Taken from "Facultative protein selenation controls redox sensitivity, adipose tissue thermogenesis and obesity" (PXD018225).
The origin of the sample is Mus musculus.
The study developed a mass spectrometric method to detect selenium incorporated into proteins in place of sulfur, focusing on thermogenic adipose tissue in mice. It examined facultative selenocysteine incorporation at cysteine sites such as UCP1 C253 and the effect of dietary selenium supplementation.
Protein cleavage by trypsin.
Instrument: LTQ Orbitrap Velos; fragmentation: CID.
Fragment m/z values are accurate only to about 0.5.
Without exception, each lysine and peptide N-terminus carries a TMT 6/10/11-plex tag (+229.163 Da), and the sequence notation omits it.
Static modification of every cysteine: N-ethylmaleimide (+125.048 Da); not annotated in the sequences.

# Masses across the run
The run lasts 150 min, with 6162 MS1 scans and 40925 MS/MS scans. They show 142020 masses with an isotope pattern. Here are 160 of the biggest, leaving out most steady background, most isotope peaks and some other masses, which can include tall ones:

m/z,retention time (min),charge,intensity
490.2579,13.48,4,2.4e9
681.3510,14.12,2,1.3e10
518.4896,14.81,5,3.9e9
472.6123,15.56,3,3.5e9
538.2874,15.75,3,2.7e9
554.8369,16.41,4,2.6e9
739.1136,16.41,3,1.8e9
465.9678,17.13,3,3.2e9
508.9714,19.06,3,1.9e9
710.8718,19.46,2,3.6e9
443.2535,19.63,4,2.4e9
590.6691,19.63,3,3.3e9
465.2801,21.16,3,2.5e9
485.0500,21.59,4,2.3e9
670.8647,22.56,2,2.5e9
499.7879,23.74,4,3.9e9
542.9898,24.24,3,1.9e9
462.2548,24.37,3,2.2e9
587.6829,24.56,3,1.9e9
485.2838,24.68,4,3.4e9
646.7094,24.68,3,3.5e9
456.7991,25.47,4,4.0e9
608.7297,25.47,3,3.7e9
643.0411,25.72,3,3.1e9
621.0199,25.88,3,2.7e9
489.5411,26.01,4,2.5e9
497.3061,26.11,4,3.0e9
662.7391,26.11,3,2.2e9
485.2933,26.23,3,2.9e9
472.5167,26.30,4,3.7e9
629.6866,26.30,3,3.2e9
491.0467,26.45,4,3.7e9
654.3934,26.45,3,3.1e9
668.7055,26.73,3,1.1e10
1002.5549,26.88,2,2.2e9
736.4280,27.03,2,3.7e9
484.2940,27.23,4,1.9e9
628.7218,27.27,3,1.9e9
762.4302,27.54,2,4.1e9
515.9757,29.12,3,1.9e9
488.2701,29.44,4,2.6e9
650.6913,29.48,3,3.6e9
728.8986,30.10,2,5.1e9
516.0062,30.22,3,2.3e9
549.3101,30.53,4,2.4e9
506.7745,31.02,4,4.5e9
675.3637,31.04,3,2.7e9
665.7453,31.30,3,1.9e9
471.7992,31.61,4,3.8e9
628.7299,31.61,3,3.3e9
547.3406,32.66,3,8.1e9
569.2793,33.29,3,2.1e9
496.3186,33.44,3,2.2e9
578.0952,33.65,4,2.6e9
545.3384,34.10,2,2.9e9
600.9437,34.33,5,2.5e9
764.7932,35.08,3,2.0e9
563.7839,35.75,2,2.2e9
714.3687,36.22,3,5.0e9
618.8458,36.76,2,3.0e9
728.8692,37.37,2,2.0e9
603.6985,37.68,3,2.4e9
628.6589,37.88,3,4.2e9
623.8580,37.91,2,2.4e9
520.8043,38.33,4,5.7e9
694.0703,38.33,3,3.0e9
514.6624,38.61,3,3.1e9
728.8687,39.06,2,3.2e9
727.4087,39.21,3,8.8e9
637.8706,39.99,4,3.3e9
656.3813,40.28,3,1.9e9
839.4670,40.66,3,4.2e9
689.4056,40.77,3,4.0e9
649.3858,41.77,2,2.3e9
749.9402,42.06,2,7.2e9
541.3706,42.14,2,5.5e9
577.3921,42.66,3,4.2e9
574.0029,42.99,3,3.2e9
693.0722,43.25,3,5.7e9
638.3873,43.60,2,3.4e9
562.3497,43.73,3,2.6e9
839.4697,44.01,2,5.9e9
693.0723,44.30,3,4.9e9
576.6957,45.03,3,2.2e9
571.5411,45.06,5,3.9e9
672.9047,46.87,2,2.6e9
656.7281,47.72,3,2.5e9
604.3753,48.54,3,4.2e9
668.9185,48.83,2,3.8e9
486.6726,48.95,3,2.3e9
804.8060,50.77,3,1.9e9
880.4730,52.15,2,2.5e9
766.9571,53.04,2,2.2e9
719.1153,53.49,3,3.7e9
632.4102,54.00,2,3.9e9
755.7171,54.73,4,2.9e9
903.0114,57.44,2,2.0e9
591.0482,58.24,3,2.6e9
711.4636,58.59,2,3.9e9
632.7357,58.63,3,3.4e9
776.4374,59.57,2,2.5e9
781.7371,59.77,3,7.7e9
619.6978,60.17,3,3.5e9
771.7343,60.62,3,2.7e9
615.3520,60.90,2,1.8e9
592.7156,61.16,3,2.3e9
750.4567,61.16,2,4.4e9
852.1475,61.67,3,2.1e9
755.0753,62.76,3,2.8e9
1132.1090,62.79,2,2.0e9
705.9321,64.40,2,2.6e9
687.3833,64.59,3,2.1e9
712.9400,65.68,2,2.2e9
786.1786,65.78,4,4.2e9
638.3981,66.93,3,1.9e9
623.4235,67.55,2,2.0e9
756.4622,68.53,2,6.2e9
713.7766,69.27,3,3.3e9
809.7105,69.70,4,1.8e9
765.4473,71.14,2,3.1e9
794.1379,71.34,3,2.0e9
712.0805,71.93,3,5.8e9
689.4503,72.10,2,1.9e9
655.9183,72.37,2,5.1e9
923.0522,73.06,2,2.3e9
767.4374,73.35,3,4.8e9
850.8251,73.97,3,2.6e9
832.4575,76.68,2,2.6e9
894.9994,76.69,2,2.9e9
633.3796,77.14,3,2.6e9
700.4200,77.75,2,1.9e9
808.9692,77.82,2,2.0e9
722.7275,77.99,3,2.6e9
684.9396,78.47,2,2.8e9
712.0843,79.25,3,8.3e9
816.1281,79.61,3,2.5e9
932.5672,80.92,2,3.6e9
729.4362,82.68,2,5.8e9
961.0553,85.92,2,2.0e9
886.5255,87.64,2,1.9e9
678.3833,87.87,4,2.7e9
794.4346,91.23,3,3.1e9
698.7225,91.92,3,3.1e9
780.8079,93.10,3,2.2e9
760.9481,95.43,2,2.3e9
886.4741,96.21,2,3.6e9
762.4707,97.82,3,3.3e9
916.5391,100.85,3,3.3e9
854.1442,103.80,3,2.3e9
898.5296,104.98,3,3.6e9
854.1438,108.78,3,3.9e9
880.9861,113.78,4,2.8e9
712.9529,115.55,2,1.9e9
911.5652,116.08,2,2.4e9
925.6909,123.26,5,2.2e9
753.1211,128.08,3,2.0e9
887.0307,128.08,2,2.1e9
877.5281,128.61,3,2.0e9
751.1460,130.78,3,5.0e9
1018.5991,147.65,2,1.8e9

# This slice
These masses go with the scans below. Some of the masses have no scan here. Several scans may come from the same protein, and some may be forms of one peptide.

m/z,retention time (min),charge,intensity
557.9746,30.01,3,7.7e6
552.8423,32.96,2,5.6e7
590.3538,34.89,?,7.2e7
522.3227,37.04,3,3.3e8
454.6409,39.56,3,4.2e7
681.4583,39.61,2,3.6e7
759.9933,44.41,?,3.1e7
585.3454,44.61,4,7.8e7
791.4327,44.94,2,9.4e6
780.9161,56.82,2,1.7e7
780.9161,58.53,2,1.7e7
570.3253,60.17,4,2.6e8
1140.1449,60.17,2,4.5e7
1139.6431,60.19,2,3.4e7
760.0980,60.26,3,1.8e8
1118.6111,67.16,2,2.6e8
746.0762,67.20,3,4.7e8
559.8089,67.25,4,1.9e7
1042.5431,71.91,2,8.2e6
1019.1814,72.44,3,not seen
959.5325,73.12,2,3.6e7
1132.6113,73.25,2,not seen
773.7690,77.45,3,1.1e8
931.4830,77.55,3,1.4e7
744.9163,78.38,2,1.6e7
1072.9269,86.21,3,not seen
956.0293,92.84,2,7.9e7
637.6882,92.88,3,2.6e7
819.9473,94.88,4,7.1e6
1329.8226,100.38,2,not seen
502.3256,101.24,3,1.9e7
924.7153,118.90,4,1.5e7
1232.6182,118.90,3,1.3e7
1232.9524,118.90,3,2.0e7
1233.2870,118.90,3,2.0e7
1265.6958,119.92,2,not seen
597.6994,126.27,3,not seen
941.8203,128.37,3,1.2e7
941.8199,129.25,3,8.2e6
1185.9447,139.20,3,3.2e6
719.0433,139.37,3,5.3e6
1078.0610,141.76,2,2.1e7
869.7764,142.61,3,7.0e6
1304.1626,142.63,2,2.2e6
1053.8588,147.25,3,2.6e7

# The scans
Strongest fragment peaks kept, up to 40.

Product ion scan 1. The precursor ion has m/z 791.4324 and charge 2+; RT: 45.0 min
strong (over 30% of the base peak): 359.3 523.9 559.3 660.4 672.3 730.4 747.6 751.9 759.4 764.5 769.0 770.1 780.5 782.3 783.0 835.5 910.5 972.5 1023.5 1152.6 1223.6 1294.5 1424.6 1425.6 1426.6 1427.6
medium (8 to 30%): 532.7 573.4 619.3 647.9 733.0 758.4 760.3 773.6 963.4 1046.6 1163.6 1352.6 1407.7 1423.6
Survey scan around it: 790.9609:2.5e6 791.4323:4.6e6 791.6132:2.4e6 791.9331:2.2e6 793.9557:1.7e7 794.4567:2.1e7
Peak identities:
* 359.3 = b1
* 559.3 = b3
* 619.3 = y5
* 672.3 = b4
* 782.3 = prec-H2O 2+
* 835.5 = b5
* 910.5 = y7
* 963.4 = b6
* 1023.5 = y8
* 1046.6 = b7-H2O
* 1152.6 = y9
* 1163.6 = b8
* 1223.6 = y10
* 1294.5 = b9
* 1407.7 = b10
Interpretation: EAEIYQTVMLR (99%)

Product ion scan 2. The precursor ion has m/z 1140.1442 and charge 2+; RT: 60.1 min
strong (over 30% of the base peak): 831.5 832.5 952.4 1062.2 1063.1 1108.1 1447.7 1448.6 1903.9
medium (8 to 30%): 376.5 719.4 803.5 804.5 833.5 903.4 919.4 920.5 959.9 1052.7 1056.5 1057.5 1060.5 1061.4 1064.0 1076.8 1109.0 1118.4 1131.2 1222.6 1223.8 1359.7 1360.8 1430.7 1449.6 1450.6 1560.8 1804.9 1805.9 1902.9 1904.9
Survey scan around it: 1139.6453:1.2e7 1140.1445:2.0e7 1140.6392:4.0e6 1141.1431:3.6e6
Peak identities:
* 376.5 = y1
* 719.4 = y3
* 803.5 = a3
* 831.5 = b3
* 832.5 = y4
* 833.5 = y4 M+1
* 903.4 = y10 2+
* 919.4 = y5
* 920.5 = y5 M+1
* 952.4 = b11 2+
* 1056.5 = y6
* 1057.5 = y6 M+1
* 1222.6 = b6
* 1359.7 = b7
* 1430.7 = y9-NH3
* 1447.7 = y9
* 1804.9 = y10
* 1902.9 = b11
Interpretation: MIKPFFHSLCDK selected as M+1 (99%)

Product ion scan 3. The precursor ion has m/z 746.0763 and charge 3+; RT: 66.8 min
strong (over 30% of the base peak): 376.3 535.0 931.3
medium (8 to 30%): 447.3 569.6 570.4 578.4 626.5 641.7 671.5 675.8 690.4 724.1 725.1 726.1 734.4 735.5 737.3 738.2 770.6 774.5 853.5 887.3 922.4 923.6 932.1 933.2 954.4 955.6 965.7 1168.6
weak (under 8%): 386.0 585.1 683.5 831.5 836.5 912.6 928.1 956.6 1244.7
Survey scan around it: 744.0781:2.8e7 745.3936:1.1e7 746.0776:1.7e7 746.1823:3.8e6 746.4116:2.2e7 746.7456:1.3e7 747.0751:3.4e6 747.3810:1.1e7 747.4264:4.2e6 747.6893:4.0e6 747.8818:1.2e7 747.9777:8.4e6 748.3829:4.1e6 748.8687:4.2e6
Peak identities:
* 376.3 = y1
* 386.0 = b6 2+
* 447.3 = y2
* 535.0 = b9 2+
* 569.6 = b10-H2O 2+
* 570.4 = b4
* 578.4 = b10 2+
* 585.1 = y7 2+
* 641.7 = y8 2+
* 671.5 = b5
* 683.5 = b11-H2O 2+
* 690.4 = y4
* 725.1 = y10-H2O 2+
* 770.6 = b6
* 831.5 = b13 2+
* 836.5 = y5-NH3
* 853.5 = y5
* 931.3 = b15 2+
* 955.6 = b8
* 956.6 = b8 M+1
* 1168.6 = y7
Interpretation: GALVTVGQLSCYDQAK (99%)

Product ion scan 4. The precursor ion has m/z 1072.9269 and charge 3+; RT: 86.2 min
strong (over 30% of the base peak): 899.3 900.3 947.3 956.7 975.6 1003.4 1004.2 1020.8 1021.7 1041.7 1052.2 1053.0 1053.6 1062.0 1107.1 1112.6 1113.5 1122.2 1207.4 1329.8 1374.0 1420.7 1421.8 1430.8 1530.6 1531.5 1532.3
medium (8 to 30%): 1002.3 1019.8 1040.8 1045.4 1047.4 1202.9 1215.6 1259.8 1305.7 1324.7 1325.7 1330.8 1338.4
Peak identities:
* 899.3 = y11 2+
* 947.3 = b13 2+
* 956.7 = y12 2+
* 975.6 = y6
* 1045.4 = b8-H2O
* 1112.6 = y7
* 1113.5 = y7 M+1
* 1202.9 = y16 2+
* 1207.4 = b18 2+
* 1305.7 = b10
* 1324.7 = y9
* 1325.7 = y9 M+1
* 1338.4 = y19 2+
* 1374.0 = y20 2+
* 1420.7 = b11
Interpretation: QLASALSYLEDKDLVHGNVCTK (99%)

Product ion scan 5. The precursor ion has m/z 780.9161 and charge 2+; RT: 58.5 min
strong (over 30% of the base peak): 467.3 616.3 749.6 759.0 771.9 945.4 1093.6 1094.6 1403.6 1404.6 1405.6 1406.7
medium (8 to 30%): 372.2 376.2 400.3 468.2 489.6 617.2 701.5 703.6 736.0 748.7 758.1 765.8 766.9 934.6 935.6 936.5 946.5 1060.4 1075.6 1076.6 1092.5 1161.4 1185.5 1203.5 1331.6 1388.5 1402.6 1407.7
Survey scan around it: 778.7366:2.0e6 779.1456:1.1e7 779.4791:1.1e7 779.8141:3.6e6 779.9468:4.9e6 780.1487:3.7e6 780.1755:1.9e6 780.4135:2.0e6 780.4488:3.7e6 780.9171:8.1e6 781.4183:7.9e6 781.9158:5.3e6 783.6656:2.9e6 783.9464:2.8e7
Peak identities:
* 372.2 = a2
* 376.2 = y1
* 400.3 = b2
* 616.3 = b4
* 617.2 = b4 M+1
* 771.9 = prec-H2O 2+
* 945.4 = y4
* 946.5 = y4 M+1
* 1060.4 = y5
* 1161.4 = y6
* 1185.5 = b7
Interpretation: GLTDCCLK (98%)

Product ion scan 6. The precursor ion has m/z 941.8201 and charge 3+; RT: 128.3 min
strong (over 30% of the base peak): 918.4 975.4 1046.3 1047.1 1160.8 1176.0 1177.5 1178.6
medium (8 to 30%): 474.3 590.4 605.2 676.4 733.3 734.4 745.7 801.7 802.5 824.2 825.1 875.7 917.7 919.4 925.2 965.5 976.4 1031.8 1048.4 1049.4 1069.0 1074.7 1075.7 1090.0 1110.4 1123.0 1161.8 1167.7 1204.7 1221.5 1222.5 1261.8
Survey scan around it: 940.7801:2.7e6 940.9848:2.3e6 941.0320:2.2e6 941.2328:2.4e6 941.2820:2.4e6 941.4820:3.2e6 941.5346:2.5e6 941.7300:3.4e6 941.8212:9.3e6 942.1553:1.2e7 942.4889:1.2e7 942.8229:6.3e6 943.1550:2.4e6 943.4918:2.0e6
Peak identities:
* 474.3 = y4
* 590.4 = b3
* 605.2 = y5
* 676.4 = y6
* 733.3 = y7
* 824.2 = y17 2+
* 875.7 = b14 2+
* 918.4 = y9
* 925.2 = b15 2+
* 975.4 = y10
* 976.4 = y10 M+1
* 1046.3 = b18 2+
* 1048.4 = b7
* 1049.4 = b7 M+1
* 1069.0 = y21 2+
* 1074.7 = b19 2+
* 1110.4 = b20 2+
* 1176.0 = b21 2+
* 1177.5 = b8
* 1221.5 = y12
Interpretation: SSWPLTFEPSAGIFVGNAGAMGLER (99%)

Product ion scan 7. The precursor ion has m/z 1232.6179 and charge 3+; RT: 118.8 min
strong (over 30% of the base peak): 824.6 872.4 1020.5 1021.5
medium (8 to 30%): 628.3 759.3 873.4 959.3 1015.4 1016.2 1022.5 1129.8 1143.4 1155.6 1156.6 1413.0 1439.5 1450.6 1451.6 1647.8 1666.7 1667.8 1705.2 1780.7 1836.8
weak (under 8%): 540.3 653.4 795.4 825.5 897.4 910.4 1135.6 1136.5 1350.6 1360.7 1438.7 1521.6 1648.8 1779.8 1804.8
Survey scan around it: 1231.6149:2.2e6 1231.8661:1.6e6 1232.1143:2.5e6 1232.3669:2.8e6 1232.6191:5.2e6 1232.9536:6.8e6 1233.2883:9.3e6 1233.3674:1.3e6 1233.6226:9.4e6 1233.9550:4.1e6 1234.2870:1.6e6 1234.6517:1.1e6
Peak identities:
* 540.3 = y4
* 653.4 = y5
* 759.3 = b4
* 795.4 = y7
* 824.6 = y16 2+
* 872.4 = b5
* 873.4 = b5 M+1
* 959.3 = y19 2+
* 1015.4 = y20 2+
* 1020.5 = y10
* 1021.5 = y10 M+1
* 1129.8 = y22 2+
* 1135.6 = y11
* 1136.5 = y11 M+1
* 1155.6 = b7
* 1156.6 = b7 M+1
* 1350.6 = y13
* 1413.0 = y27 2+
* 1438.7 = b10
* 1647.8 = y16
* 1666.7 = b12
* 1667.8 = b12 M+1
* 1705.2 = b30 2+
* 1779.8 = b13
* 1836.8 = b14
Interpretation: CATELPWAPDLDLGPDPSLSQDPGAAALHDLR (90%)

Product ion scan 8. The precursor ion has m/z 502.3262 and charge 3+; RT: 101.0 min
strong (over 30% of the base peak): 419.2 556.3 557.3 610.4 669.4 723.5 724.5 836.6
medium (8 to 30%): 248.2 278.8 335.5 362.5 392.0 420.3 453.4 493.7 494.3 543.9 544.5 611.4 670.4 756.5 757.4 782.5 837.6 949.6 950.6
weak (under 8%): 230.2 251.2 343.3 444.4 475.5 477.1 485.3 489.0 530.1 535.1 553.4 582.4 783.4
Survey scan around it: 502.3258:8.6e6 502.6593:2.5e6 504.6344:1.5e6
Peak identities:
* 278.8 = y4 2+
* 335.5 = y5 2+
* 343.3 = b1
* 362.5 = b5 2+
* 392.0 = y6 2+
* 419.2 = y3
* 420.3 = y3 M+1
* 475.5 = b7 2+
* 477.1 = y8 2+
* 535.1 = b8-H2O 2+
* 543.9 = b8 2+
* 553.4 = b3
* 556.3 = y4
* 557.3 = y4 M+1
* 610.4 = b4
* 611.4 = b4 M+1
* 669.4 = y5
* 723.5 = b5
* 724.5 = b5 M+1
* 782.5 = y6
* 836.6 = b6
* 949.6 = b7
Interpretation: LPLGLLLHPFR (99%)

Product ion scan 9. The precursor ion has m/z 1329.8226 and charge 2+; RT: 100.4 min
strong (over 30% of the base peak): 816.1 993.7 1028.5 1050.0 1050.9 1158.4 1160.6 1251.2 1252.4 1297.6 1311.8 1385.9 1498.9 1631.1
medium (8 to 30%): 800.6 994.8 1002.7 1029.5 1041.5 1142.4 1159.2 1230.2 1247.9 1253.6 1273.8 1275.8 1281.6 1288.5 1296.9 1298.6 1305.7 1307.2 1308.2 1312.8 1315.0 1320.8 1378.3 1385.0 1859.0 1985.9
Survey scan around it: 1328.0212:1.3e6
Peak identities:
* 800.6 = b5
* 816.1 = y11 2+
* 993.7 = b14 2+
* 1002.7 = y7
* 1028.5 = b7
* 1029.5 = b7 M+1
* 1142.4 = b17 2+
* 1160.6 = y9
* 1273.8 = y10
* 1320.8 = prec-H2O 2+
* 1385.9 = b8
* 1498.9 = b9
* 1631.1 = y11
* 1859.0 = y13
* 1985.9 = b14
Interpretation: IQSLELDKLGTSELLLAK (99%)

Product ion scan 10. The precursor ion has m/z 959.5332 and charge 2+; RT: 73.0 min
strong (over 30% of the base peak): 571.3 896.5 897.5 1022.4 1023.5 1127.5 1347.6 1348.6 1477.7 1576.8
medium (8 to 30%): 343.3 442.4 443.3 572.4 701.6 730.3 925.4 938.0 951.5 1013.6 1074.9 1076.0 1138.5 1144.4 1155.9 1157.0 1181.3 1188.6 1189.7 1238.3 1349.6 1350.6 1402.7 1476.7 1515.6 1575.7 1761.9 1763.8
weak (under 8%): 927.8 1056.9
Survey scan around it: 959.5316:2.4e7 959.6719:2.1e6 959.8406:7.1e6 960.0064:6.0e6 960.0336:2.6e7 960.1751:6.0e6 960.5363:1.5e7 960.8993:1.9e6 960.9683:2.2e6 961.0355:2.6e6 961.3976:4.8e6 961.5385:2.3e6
Peak identities:
* 343.3 = b1
* 442.4 = b2
* 443.3 = b2 M+1
* 571.3 = b3
* 572.4 = b3 M+1
* 730.3 = y6
* 896.5 = b6
* 1022.4 = y8
* 1188.6 = b8
* 1347.6 = y11
* 1476.7 = y12
* 1575.7 = y13
Interpretation: LVEPLDYENVITQR (90%)

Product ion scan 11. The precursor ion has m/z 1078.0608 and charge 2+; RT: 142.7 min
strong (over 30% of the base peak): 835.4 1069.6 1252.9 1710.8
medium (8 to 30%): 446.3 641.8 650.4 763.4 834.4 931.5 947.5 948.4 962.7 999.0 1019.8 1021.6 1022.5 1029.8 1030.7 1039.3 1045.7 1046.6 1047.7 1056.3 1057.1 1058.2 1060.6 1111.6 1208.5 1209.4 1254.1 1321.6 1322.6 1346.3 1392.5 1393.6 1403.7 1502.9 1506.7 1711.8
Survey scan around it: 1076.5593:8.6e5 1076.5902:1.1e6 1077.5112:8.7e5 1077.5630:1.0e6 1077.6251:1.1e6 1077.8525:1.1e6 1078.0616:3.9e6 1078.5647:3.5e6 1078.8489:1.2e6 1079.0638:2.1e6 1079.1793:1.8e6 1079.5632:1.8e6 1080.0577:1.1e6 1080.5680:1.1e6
Peak identities:
* 446.3 = b2
* 650.4 = b4
* 763.4 = b5
* 834.4 = b6
* 931.5 = y8
* 947.5 = b7
* 1045.7 = y9
* 1208.5 = y10
* 1321.6 = y11
* 1392.5 = y12
Interpretation: TDGFLALYNGLSASLCR (90%)

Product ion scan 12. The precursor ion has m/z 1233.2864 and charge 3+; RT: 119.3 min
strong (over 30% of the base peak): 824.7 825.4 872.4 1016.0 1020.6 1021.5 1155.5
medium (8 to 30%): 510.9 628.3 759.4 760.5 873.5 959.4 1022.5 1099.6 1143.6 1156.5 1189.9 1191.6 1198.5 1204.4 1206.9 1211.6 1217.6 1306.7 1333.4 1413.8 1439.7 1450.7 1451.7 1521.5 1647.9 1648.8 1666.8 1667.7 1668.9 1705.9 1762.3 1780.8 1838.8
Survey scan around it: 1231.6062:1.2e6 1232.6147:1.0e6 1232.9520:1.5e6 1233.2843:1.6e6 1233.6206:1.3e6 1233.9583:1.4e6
Peak identities:
* 510.9 = y10 2+
* 759.4 = b4
* 824.7 = y16 2+
* 872.4 = b5
* 873.5 = b5 M+1
* 959.4 = y19 2+
* 1016.0 = y20 2+ or b16-H2O 2+
* 1020.6 = y10
* 1155.5 = b7
* 1156.5 = b7 M+1
* 1217.6 = b20 2+
* 1647.9 = y16
* 1666.8 = b12
Interpretation: CATELPWAPDLDLGPDPSLSQDPGAAALHDLR selected as M+2 (50%); or CATELPWAPDLDLGPDPSLSQ[Deamidated]DPGAAALHDLR selected as M+1 (10%)
The 1 Da shift has two readings: isotope or deamidation.

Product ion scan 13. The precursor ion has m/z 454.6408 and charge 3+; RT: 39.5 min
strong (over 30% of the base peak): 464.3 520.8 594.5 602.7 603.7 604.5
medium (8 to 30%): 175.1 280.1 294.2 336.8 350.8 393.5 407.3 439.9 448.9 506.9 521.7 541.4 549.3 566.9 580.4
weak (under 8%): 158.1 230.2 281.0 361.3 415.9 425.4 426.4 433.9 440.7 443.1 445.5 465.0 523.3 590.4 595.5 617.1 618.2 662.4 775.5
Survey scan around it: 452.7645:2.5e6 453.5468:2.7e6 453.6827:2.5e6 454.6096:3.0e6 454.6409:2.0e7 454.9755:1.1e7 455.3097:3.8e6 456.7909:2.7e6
Peak identities:
* 158.1 = y1-NH3
* 175.1 = y1
* 294.2 = b1 2+
* 350.8 = b2 2+
* 407.3 = b3 2+
* 448.9 = prec-H2O 3+
* 464.3 = b4 2+
* 520.8 = b5 2+
* 549.3 = y4
* 594.5 = b6 2+
* 662.4 = y5
* 775.5 = y6
Interpretation: KLINLFR (99%)

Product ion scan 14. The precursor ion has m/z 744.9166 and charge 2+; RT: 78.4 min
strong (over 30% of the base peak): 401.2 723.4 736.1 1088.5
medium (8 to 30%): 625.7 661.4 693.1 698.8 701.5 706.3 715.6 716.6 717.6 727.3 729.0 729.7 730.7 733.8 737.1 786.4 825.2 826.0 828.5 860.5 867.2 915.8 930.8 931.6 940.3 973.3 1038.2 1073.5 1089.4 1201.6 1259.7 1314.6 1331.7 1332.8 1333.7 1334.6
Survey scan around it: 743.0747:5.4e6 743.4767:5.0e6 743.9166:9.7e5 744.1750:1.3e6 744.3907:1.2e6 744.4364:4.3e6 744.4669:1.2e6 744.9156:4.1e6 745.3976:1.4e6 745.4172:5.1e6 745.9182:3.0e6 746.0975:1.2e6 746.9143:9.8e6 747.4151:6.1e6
Peak identities:
* 401.2 = y3
* 661.4 = b3
* 736.1 = prec-H2O 2+
* 828.5 = y7
* 860.5 = b5
* 973.3 = b6
* 1073.5 = y9
* 1088.5 = b7
* 1089.4 = b7 M+1
* 1201.6 = b8
* 1314.6 = b9
Interpretation: WNMQALDIIR (99%)

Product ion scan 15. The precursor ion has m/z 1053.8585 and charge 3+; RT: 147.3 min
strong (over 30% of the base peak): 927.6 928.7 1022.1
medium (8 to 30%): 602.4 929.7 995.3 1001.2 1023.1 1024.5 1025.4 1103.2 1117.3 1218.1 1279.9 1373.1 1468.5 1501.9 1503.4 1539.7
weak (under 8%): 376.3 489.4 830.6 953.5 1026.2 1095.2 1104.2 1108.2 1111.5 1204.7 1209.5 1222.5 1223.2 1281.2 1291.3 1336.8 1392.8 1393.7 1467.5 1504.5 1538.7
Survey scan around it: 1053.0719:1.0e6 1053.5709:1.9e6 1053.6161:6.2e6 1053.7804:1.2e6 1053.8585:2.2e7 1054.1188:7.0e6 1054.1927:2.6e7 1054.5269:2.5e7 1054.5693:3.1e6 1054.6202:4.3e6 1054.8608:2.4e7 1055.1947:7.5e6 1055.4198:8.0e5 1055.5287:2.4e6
Peak identities:
* 376.3 = y1
* 489.4 = y2
* 602.4 = y3
* 830.6 = y5
* 927.6 = y6
* 928.7 = y6 M+1
* 953.5 = b6
* 1024.5 = b7
* 1095.2 = y16-H2O 2+
* 1108.2 = b16-H2O 2+
* 1111.5 = b8
* 1117.3 = b16 2+
* 1218.1 = y19 2+
* 1222.5 = b18 2+
* 1279.9 = b19 2+
* 1291.3 = y20 2+
* 1373.1 = y21 2+
* 1392.8 = b21 2+
* 1393.7 = y9
* 1467.5 = b11
* 1538.7 = b12
Interpretation: WYFGGLASCGAACCTHPLDLLK (99%)

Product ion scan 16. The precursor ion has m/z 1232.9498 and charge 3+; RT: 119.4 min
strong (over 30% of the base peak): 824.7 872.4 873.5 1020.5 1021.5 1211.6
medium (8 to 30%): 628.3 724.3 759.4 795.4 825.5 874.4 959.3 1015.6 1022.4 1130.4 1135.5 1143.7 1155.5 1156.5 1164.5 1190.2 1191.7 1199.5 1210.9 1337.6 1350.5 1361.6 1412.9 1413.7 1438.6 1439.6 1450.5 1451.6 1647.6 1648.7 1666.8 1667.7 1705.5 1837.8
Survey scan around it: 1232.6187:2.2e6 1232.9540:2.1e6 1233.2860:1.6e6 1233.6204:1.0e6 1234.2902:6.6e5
Peak identities:
* 724.3 = y6
* 759.4 = b4
* 795.4 = y7
* 824.7 = y16 2+
* 872.4 = b5
* 959.3 = y19 2+
* 1015.6 = y20 2+
* 1020.5 = y10
* 1021.5 = y10 M+1
* 1135.5 = y11
* 1155.5 = b7
* 1156.5 = b7 M+1
* 1164.5 = b19-H2O 2+
* 1412.9 = y27 2+
* 1438.6 = b10
* 1451.6 = b25 2+
* 1647.6 = b29 2+
* 1648.7 = b12-H2O
* 1666.8 = b12
Interpretation: CATELPWAPDLDLGPDPSLSQDPGAAALHDLR selected as M+1 (70%); or CATELPWAPDLDLGPDPSLSQ[Deamidated]DPGAAALHDLR (10%)
The 1 Da shift has two readings: isotope or deamidation.

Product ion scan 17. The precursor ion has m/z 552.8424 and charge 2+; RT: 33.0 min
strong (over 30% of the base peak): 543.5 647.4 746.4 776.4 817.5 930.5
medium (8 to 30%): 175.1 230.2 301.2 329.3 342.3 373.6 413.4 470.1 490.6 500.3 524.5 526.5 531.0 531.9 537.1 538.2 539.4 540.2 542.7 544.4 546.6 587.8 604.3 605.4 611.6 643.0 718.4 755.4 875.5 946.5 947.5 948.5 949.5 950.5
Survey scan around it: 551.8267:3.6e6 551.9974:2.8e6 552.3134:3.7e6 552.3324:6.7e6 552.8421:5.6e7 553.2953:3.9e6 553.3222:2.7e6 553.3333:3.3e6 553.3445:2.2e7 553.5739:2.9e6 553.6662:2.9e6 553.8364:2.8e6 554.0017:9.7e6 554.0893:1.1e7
Peak identities:
* 175.1 = y1
* 301.2 = a1
* 329.3 = b1
* 500.3 = b3
* 543.5 = prec-H2O 2+
* 605.4 = y5
* 647.4 = b4
* 718.4 = a5
* 746.4 = b5
* 776.4 = y7
* 817.5 = b6
* 930.5 = b7
Interpretation: VGNFVALR (99%)

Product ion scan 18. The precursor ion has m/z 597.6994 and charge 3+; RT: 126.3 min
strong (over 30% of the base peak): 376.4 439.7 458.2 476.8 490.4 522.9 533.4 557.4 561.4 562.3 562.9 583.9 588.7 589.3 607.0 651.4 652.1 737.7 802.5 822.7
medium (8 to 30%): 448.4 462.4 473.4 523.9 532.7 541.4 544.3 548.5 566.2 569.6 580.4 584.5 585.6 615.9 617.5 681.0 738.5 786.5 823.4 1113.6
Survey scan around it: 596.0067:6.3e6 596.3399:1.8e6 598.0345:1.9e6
Peak identities:
* 376.4 = y1
* 458.2 = b6 2+
* 473.4 = y2-NH3
* 490.4 = y2
* 522.9 = b7 2+
* 544.3 = y3-NH3
* 557.4 = b8-H2O 2+
* 561.4 = y3
* 566.2 = b8 2+
* 607.0 = b9-H2O 2+
* 615.9 = b9 2+
* 651.4 = b10 2+
* 802.5 = b5
* 1113.6 = b8-H2O
Interpretation: QLFALLESVANK (90%)

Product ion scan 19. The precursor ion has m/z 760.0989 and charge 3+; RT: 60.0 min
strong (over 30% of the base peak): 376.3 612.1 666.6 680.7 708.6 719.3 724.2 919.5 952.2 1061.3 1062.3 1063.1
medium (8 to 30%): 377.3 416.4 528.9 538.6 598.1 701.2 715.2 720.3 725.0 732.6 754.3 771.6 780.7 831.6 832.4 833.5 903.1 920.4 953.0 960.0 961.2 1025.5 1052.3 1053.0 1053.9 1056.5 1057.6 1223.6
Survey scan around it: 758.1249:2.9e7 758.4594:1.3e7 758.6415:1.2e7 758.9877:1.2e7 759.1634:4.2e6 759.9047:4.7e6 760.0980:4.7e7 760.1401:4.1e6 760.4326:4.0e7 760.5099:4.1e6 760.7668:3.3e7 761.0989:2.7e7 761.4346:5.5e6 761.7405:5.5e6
Peak identities:
* 376.3 = y1
* 377.3 = y1 M+1
* 416.4 = b3 2+
* 528.9 = y6 2+
* 538.6 = b5 2+
* 612.1 = b6 2+
* 680.7 = b7 2+
* 719.3 = y3
* 720.3 = y3 M+1
* 724.2 = b8 2+ or y9 2+
* 754.3 = prec-H2O 3+
* 771.6 = b9-H2O 2+
* 780.7 = b9 2+
* 831.6 = b3
* 832.4 = y4
* 903.1 = y10 2+
* 919.5 = y5
* 920.4 = y5 M+1
* 952.2 = b11 2+
* 960.0 = y11 2+
* 1056.5 = y6
Interpretation: MIKPFFHSLCDK (99%)

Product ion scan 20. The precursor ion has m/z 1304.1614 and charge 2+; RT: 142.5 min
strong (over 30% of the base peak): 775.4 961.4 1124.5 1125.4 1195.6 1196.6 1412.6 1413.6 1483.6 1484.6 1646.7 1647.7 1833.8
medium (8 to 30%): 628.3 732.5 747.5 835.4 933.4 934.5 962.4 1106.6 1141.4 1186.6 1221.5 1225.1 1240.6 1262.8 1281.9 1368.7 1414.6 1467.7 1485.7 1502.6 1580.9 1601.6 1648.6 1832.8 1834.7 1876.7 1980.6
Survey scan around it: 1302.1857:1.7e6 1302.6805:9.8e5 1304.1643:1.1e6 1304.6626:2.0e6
Peak identities:
* 628.3 = b4
* 732.5 = y3
* 747.5 = a5
* 775.4 = b5
* 933.4 = a6
* 961.4 = b6
* 962.4 = b6 M+1
* 1106.6 = b7-H2O
* 1124.5 = b7
* 1186.6 = y6
* 1195.6 = b8
* 1412.6 = y8
* 1413.6 = y8 M+1
* 1483.6 = y9
* 1646.7 = y10
* 1832.8 = y11
* 1833.8 = y11 M+1
Interpretation: DSPVFWYAPECLIQCK (90%)

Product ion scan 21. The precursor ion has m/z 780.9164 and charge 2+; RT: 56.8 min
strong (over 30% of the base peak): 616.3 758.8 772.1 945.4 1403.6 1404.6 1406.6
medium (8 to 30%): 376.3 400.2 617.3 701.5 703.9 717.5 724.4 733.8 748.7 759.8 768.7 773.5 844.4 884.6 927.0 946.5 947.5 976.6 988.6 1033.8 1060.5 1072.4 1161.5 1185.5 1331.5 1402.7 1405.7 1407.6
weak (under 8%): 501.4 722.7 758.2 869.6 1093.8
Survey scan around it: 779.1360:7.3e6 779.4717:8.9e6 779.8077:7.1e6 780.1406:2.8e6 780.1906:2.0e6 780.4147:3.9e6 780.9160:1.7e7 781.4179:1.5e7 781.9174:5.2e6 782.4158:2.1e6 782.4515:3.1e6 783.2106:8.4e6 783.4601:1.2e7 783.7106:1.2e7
The same precursor as scan 5, but 2 min earlier. The peaks in common include that scan's b2, b4, b7, y1, y4, y5 and y6.
Peak identities:
* 376.3 = y1
* 400.2 = b2
* 501.4 = b3
* 616.3 = b4
* 617.3 = b4 M+1
* 717.5 = y3
* 772.1 = prec-H2O 2+
* 844.4 = b5
* 945.4 = y4
* 946.5 = y4 M+1
* 1060.5 = y5
* 1072.4 = b6
* 1161.5 = y6
* 1185.5 = b7
Interpretation: GLTDCCLK (99%)

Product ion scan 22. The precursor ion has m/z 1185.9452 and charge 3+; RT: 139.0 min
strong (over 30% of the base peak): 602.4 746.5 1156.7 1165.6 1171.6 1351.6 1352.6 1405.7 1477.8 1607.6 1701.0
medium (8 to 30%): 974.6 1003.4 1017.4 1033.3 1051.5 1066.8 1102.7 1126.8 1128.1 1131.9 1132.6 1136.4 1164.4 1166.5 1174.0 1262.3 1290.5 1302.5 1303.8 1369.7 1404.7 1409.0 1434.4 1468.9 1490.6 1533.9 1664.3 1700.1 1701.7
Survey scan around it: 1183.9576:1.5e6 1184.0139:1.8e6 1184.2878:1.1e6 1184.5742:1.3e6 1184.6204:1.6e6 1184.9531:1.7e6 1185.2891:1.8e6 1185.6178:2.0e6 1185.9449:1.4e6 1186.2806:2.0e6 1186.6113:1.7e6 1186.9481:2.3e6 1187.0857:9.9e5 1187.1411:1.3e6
Peak identities:
* 602.4 = y3
* 746.5 = y5
* 1003.4 = b17 2+
* 1171.6 = b9-NH3 or y8-H2O
* 1302.5 = y9
* 1303.8 = b22-H2O 2+
* 1351.6 = b10
* 1352.6 = b10 M+1
* 1405.7 = b23 2+
* 1409.0 = b11
* 1434.4 = b24 2+ or y24-H2O 2+
* 1468.9 = b25-H2O 2+
* 1477.8 = b25 2+
* 1533.9 = y11-NH3
Interpretation: VPMNGFAELYGSN[Deamidated]GPQLFTIEQWGSPEK (20%); or VPMN[Deamidated]GFAELYGSNGPQLFTIEQWGSPEK (15%); or VPMNGFAELYGSNGPQLFTIEQWGSPEK selected as M+1 (10%); or VPMNGFAELYGSNGPQLFTIEQ[Deamidated]WGSPEK (10%)

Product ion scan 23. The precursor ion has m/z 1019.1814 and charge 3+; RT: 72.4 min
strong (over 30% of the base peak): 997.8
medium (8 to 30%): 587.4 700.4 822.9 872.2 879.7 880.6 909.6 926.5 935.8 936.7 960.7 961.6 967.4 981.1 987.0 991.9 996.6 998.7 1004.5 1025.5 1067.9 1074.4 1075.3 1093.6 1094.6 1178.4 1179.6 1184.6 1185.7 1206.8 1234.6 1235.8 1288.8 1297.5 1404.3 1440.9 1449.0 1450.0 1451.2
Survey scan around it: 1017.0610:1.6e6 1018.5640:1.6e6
Peak identities:
* 822.9 = y12 2+
* 872.2 = b12 2+
* 879.7 = y13 2+
* 926.5 = a6
* 935.8 = b13 2+
* 1184.6 = y8
* 1185.7 = y8 M+1
* 1297.5 = b8
* 1450.0 = y10
Interpretation: AVEDM[Oxidation]YCDNPPHQPVAIELWK selected as M+1 (55%)

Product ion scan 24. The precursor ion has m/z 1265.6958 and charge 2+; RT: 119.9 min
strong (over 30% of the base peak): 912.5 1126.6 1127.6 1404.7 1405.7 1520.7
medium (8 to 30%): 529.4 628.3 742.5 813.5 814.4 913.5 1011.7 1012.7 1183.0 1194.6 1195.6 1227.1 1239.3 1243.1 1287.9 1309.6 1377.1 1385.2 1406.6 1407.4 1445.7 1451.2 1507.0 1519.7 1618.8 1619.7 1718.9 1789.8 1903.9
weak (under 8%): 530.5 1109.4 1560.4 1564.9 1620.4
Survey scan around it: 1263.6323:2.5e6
Peak identities:
* 529.4 = b3 or y5
* 628.3 = y6 or b4
* 742.5 = b5
* 813.5 = b6
* 814.4 = b6 M+1
* 912.5 = b7
* 913.5 = b7 M+1
* 1011.7 = b8
* 1012.7 = b8 M+1
* 1109.4 = b9-NH3
* 1126.6 = b9
* 1127.6 = b9 M+1
* 1194.6 = y12
* 1195.6 = a10
* 1404.7 = y14
* 1405.7 = y14 M+1
* 1519.7 = y15
* 1618.8 = y16
Interpretation: DALVNAVVDPLSAYSSAVASVPR (90%)

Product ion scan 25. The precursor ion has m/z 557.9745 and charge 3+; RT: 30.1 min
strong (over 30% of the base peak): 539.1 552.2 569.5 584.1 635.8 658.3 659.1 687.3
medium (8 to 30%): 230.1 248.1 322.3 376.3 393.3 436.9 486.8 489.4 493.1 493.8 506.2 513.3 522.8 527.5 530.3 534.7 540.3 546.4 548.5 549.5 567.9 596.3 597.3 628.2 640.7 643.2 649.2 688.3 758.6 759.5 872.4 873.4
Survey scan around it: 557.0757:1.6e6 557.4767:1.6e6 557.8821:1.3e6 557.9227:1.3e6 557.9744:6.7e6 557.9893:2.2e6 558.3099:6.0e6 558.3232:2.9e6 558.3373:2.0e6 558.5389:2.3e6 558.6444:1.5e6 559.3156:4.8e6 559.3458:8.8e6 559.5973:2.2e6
Peak identities:
* 322.3 = y2
* 376.3 = y3-NH3
* 393.3 = y3
* 436.9 = y8 2+
* 493.8 = y9 2+
* 506.2 = y4
* 552.2 = prec-H2O 3+
* 584.1 = b10 2+
* 640.7 = b11 2+
* 643.2 = y5
* 687.3 = b5
* 688.3 = b5 M+1
* 758.6 = y6
* 759.5 = y6 M+1
* 872.4 = y8
Interpretation: VTAGELGGN[Deamidated]HLAFR (95%)

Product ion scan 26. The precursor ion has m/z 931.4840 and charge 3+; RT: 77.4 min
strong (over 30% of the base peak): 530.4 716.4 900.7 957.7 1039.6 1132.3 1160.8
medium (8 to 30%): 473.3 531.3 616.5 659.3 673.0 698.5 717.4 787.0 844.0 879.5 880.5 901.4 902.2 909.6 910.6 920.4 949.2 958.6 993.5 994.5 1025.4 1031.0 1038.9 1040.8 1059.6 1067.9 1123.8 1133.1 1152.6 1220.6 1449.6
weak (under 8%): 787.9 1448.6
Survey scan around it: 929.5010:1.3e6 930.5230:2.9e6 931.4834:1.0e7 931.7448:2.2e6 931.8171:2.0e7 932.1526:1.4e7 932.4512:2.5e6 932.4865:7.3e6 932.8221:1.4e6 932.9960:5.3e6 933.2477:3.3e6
Peak identities:
* 473.3 = y2
* 530.4 = y3
* 531.3 = y3 M+1
* 616.5 = b9 2+
* 659.3 = y4
* 673.0 = b10 2+
* 698.5 = y5-H2O
* 716.4 = y5
* 717.4 = y5 M+1
* 787.0 = b11 2+
* 844.0 = b12 2+
* 879.5 = y6
* 880.5 = y6 M+1
* 900.7 = b13 2+
* 957.7 = b14 2+
* 993.5 = y7
* 994.5 = y7 M+1
* 1038.9 = b15 2+
* 1067.9 = b16 2+
* 1132.3 = b17 2+
* 1160.8 = b18 2+
* 1220.6 = y9
* 1448.6 = y10
Interpretation: THFFLNAGNLCNLNYGEGPK (99%)

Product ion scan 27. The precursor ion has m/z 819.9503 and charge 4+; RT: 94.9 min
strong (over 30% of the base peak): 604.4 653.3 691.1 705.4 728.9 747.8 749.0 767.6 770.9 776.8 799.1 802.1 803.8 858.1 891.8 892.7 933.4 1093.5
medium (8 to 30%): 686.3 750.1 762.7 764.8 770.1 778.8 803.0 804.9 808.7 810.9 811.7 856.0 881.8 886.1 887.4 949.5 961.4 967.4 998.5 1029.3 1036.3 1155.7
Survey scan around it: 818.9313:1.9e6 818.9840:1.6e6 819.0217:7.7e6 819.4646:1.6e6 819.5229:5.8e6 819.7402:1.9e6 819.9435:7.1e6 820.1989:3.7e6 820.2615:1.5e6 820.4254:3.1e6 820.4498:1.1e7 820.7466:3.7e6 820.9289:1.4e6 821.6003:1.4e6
Peak identities:
* 604.4 = y2
* 705.4 = y3
* 728.9 = b15 3+
* 949.5 = y5
* 1036.3 = b14 2+ or y6
* 1093.5 = y7
* 1155.7 = b17-H2O 2+
Interpretation: TKTEDMISQLHTNLLGSMLTCK (95%)

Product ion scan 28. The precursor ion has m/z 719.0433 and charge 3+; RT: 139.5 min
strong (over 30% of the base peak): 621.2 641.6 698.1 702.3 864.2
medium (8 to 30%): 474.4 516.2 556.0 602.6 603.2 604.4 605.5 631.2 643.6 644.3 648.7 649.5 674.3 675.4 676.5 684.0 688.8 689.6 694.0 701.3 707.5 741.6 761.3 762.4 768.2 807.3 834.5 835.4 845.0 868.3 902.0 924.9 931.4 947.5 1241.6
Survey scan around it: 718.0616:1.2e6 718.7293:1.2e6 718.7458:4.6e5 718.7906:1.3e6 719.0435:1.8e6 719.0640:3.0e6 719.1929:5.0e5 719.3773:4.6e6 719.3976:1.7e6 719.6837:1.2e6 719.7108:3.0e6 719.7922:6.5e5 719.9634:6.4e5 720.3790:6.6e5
Same neutral mass as scan 11, in a different charge state, but 3 min earlier. Shared peaks include scan 11's b6, b7 and y8.
Peak identities:
* 516.2 = y3
* 556.0 = b8 2+
* 603.2 = y4
* 641.6 = b10 2+
* 674.3 = y5
* 698.1 = b11 2+
* 741.6 = b12 2+
* 761.3 = y6
* 762.4 = y6 M+1
* 834.5 = b6
* 835.4 = b6 M+1
* 931.4 = y8
* 947.5 = b7
Interpretation: TDGFLALYNGLSASLCR (90%)

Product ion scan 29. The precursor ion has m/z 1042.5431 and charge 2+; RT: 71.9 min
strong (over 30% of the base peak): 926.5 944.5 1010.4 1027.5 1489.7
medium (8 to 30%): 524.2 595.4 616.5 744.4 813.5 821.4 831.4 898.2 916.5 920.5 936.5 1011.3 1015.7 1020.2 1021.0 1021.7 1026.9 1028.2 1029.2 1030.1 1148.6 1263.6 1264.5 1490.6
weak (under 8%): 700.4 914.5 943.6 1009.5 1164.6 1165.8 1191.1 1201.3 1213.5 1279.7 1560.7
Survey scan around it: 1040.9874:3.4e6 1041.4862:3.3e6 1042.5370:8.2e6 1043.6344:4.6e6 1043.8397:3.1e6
Peak identities:
* 524.2 = b2
* 595.4 = b3
* 821.4 = y5 or b5
* 920.5 = b6
* 936.5 = y6
* 1148.6 = b8
* 1164.6 = y8
* 1263.6 = b9 or y9
* 1489.7 = y11
* 1490.6 = y11 M+1
Interpretation: YMAPEVLDDSINMK (90%)

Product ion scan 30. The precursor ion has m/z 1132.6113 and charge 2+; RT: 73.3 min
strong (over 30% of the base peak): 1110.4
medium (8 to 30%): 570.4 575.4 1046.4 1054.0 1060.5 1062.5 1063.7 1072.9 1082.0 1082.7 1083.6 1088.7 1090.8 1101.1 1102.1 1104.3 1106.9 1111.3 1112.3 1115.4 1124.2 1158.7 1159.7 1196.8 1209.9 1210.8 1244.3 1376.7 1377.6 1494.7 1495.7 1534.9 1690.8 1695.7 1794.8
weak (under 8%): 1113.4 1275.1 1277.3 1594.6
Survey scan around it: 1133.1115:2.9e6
Peak identities:
* 570.4 = b4
* 575.4 = y3
* 1082.0 = y6
* 1196.8 = y7
* 1494.7 = y10
Interpretation: GALVTVGQLS[Formyl]CYDQAK (40%)

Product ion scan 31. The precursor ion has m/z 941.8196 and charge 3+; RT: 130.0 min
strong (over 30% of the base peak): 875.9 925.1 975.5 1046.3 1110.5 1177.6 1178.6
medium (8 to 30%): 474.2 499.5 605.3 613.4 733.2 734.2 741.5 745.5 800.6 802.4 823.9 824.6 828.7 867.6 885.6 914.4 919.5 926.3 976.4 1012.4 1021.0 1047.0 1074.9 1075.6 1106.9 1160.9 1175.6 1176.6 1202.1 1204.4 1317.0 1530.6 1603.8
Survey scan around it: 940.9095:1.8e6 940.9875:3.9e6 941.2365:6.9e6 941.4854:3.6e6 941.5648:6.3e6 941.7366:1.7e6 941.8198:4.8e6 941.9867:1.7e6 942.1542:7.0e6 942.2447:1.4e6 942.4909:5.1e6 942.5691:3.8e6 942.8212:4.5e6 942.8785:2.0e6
Same precursor as scan 6, but 2 min later. The peaks in common include scan 6's b19 2+, b20 2+, b21 2+, y4, y5, y7, y10 and y17 2+.
Peak identities:
* 474.2 = y4
* 605.3 = y5
* 733.2 = y7
* 745.5 = b12 2+
* 802.4 = b13 2+
* 823.9 = y17 2+
* 875.9 = b14 2+
* 925.1 = b15 2+
* 975.5 = y10
* 976.4 = y10 M+1
* 1012.4 = y20 2+
* 1046.3 = b18 2+
* 1074.9 = b19 2+
* 1110.5 = b20 2+
* 1175.6 = b21 2+
* 1177.6 = b8
* 1178.6 = b8 M+1
* 1202.1 = y23-NH3 2+ or y23-H2O 2+
Interpretation: SSWPLTFEPSAGIFVGNAGAMGLER (90%)

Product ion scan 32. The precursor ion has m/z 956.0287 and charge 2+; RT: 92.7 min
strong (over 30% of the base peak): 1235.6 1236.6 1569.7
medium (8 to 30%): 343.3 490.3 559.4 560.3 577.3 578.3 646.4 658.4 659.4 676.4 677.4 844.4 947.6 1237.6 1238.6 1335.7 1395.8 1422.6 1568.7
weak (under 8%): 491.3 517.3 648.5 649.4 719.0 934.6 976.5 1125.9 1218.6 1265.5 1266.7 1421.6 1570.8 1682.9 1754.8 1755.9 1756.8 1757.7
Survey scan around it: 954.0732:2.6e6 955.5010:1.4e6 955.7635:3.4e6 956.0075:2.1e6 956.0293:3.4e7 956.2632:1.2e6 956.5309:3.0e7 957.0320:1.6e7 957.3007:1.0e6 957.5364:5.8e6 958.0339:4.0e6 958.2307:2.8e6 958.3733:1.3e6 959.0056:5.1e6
Peak identities:
* 343.3 = b1
* 490.3 = b2
* 517.3 = y4
* 559.4 = b3-H2O
* 577.3 = b3
* 578.3 = b3 M+1
* 646.4 = y5
* 648.5 = a4
* 658.4 = b4-H2O
* 676.4 = b4
* 1218.6 = y10-NH3
* 1235.6 = y10
* 1421.6 = y12
* 1568.7 = y13
Interpretation: IFSVPYSLEELQTR (90%)

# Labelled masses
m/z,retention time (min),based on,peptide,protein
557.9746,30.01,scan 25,VTAGELGGN[Deamidated]HLAFR,Cbr4
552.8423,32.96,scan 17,VGNFVALR,Itgad
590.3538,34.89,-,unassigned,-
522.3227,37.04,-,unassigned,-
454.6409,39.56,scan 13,KLINLFR,Itgad (or a close relative)
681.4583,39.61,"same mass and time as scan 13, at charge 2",KLINLFR,Itgad (or a close relative)
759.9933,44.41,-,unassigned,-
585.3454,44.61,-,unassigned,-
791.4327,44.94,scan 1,EAEIYQTVMLR,Tgfbr1 (or a close relative)
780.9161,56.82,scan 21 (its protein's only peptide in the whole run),GLTDCCLK,Slc25a15 (rests on one peptide)
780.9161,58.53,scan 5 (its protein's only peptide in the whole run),GLTDCCLK,Slc25a15 (rests on one peptide)
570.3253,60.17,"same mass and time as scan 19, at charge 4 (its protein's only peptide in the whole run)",MIKPFFHSLCDK,Txn (rests on one peptide)
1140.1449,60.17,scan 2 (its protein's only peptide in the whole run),MIKPFFHSLCDK selected as M+1,Txn (rests on one peptide)
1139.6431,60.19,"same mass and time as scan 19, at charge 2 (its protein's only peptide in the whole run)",MIKPFFHSLCDK,Txn (rests on one peptide)
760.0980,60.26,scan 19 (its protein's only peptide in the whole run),MIKPFFHSLCDK,Txn (rests on one peptide)
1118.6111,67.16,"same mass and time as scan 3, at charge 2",GALVTVGQLSCYDQAK,Slc25a10
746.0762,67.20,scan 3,GALVTVGQLSCYDQAK,Slc25a10
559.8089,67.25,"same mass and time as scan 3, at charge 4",GALVTVGQLSCYDQAK,Slc25a10
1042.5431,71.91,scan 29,YMAPEVLDDSINMK,Tgfbr1
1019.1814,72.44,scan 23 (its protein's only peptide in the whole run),AVEDM[Oxidation]YCDNPPHQPVAIELWK selected as M+1 (uncertain),"Ndufaf6, if the peptide is right (rests on one peptide)"
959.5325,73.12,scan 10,LVEPLDYENVITQR,Dock11
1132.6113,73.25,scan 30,GALVTVGQLS[Formyl]CYDQAK (only a guess),"Slc25a10, if the peptide is right"
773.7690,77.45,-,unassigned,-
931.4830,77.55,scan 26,THFFLNAGNLCNLNYGEGPK,Samm50
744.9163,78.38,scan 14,WNMQALDIIR,Mdn1
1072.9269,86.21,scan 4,QLASALSYLEDKDLVHGNVCTK,Jak1
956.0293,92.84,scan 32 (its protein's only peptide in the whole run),IFSVPYSLEELQTR,Ugt1a6b (rests on one peptide)
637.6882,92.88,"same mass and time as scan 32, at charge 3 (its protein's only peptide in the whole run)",IFSVPYSLEELQTR,Ugt1a6b (rests on one peptide)
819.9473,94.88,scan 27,TKTEDMISQLHTNLLGSMLTCK,Cbr4
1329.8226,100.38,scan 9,IQSLELDKLGTSELLLAK,Asap1
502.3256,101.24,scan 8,LPLGLLLHPFR,Sec24b
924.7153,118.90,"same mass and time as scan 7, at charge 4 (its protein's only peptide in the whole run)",CATELPWAPDLDLGPDPSLSQDPGAAALHDLR,P3h1 (rests on one peptide)
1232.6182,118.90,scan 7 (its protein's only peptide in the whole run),CATELPWAPDLDLGPDPSLSQDPGAAALHDLR,P3h1 (rests on one peptide)
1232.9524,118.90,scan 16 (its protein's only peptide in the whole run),CATELPWAPDLDLGPDPSLSQDPGAAALHDLR selected as M+1 (uncertain),"P3h1, if the peptide is right (rests on one peptide)"
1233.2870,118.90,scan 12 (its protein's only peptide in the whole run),CATELPWAPDLDLGPDPSLSQDPGAAALHDLR selected as M+2 (only a guess),"P3h1, if the peptide is right (rests on one peptide)"
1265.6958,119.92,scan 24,DALVNAVVDPLSAYSSAVASVPR,Sec24b
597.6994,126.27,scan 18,QLFALLESVANK,Mdn1
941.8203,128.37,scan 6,SSWPLTFEPSAGIFVGNAGAMGLER,Col15a1
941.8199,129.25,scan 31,SSWPLTFEPSAGIFVGNAGAMGLER,Col15a1
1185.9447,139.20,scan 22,VPMNGFAELYGSN[Deamidated]GPQLFTIEQWGSPEK (only a guess),"Nedd4l, if the peptide is right"
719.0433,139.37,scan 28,TDGFLALYNGLSASLCR,Slc25a10
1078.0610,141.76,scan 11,TDGFLALYNGLSASLCR,Slc25a10
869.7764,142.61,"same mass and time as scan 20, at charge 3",DSPVFWYAPECLIQCK,Jak1
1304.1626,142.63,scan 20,DSPVFWYAPECLIQCK,Jak1
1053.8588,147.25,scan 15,WYFGGLASCGAACCTHPLDLLK,Slc25a10

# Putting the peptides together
- Scans 1 and 29: 2 peptides of TGF-beta receptor type-1 (Tgfbr1, Q64729). These scans cover residues 245-255 and 378-391 of its 503 residues. 1 of the peptides could also come from a close relative.
- Scans 3, 11, 15 and 28: 3 peptides of Mitochondrial dicarboxylate carrier (Slc25a10, Q9QZD8). These scans cover residues 9-30, 53-69 and 170-185 of its 287 residues. Scan 30 may belong here too.
- Scans 4 and 20: 2 peptides of Tyrosine-protein kinase JAK1 (Jak1, P52332). These scans cover residues 696-717 and 1041-1056 of its 1153 residues.
- Scans 8 and 24: 2 peptides of SEC24 homolog B, COPII coat complex component (Sec24b, Q80ZX0). These scans cover residues 562-572 and 1023-1045 of its 1251 residues.
- Scans 13 and 17: 2 peptides of Integrin alpha-D (Itgad, Q3V0T4). These scans cover residues 13-19 and 324-331 of its 1168 residues. 1 of the peptides could also come from a close relative.
- Scans 14 and 18: 2 peptides of Midasin (Mdn1, A2ANY6). These scans cover residues 2594-2603 and 2617-2628 of its 5589 residues.
- Scans 25 and 27: 2 peptides of 3-oxoacyl-[acyl-carrier-protein] reductase (Cbr4, Q91VT4). These scans cover residues 41-54 and 95-116 of its 236 residues.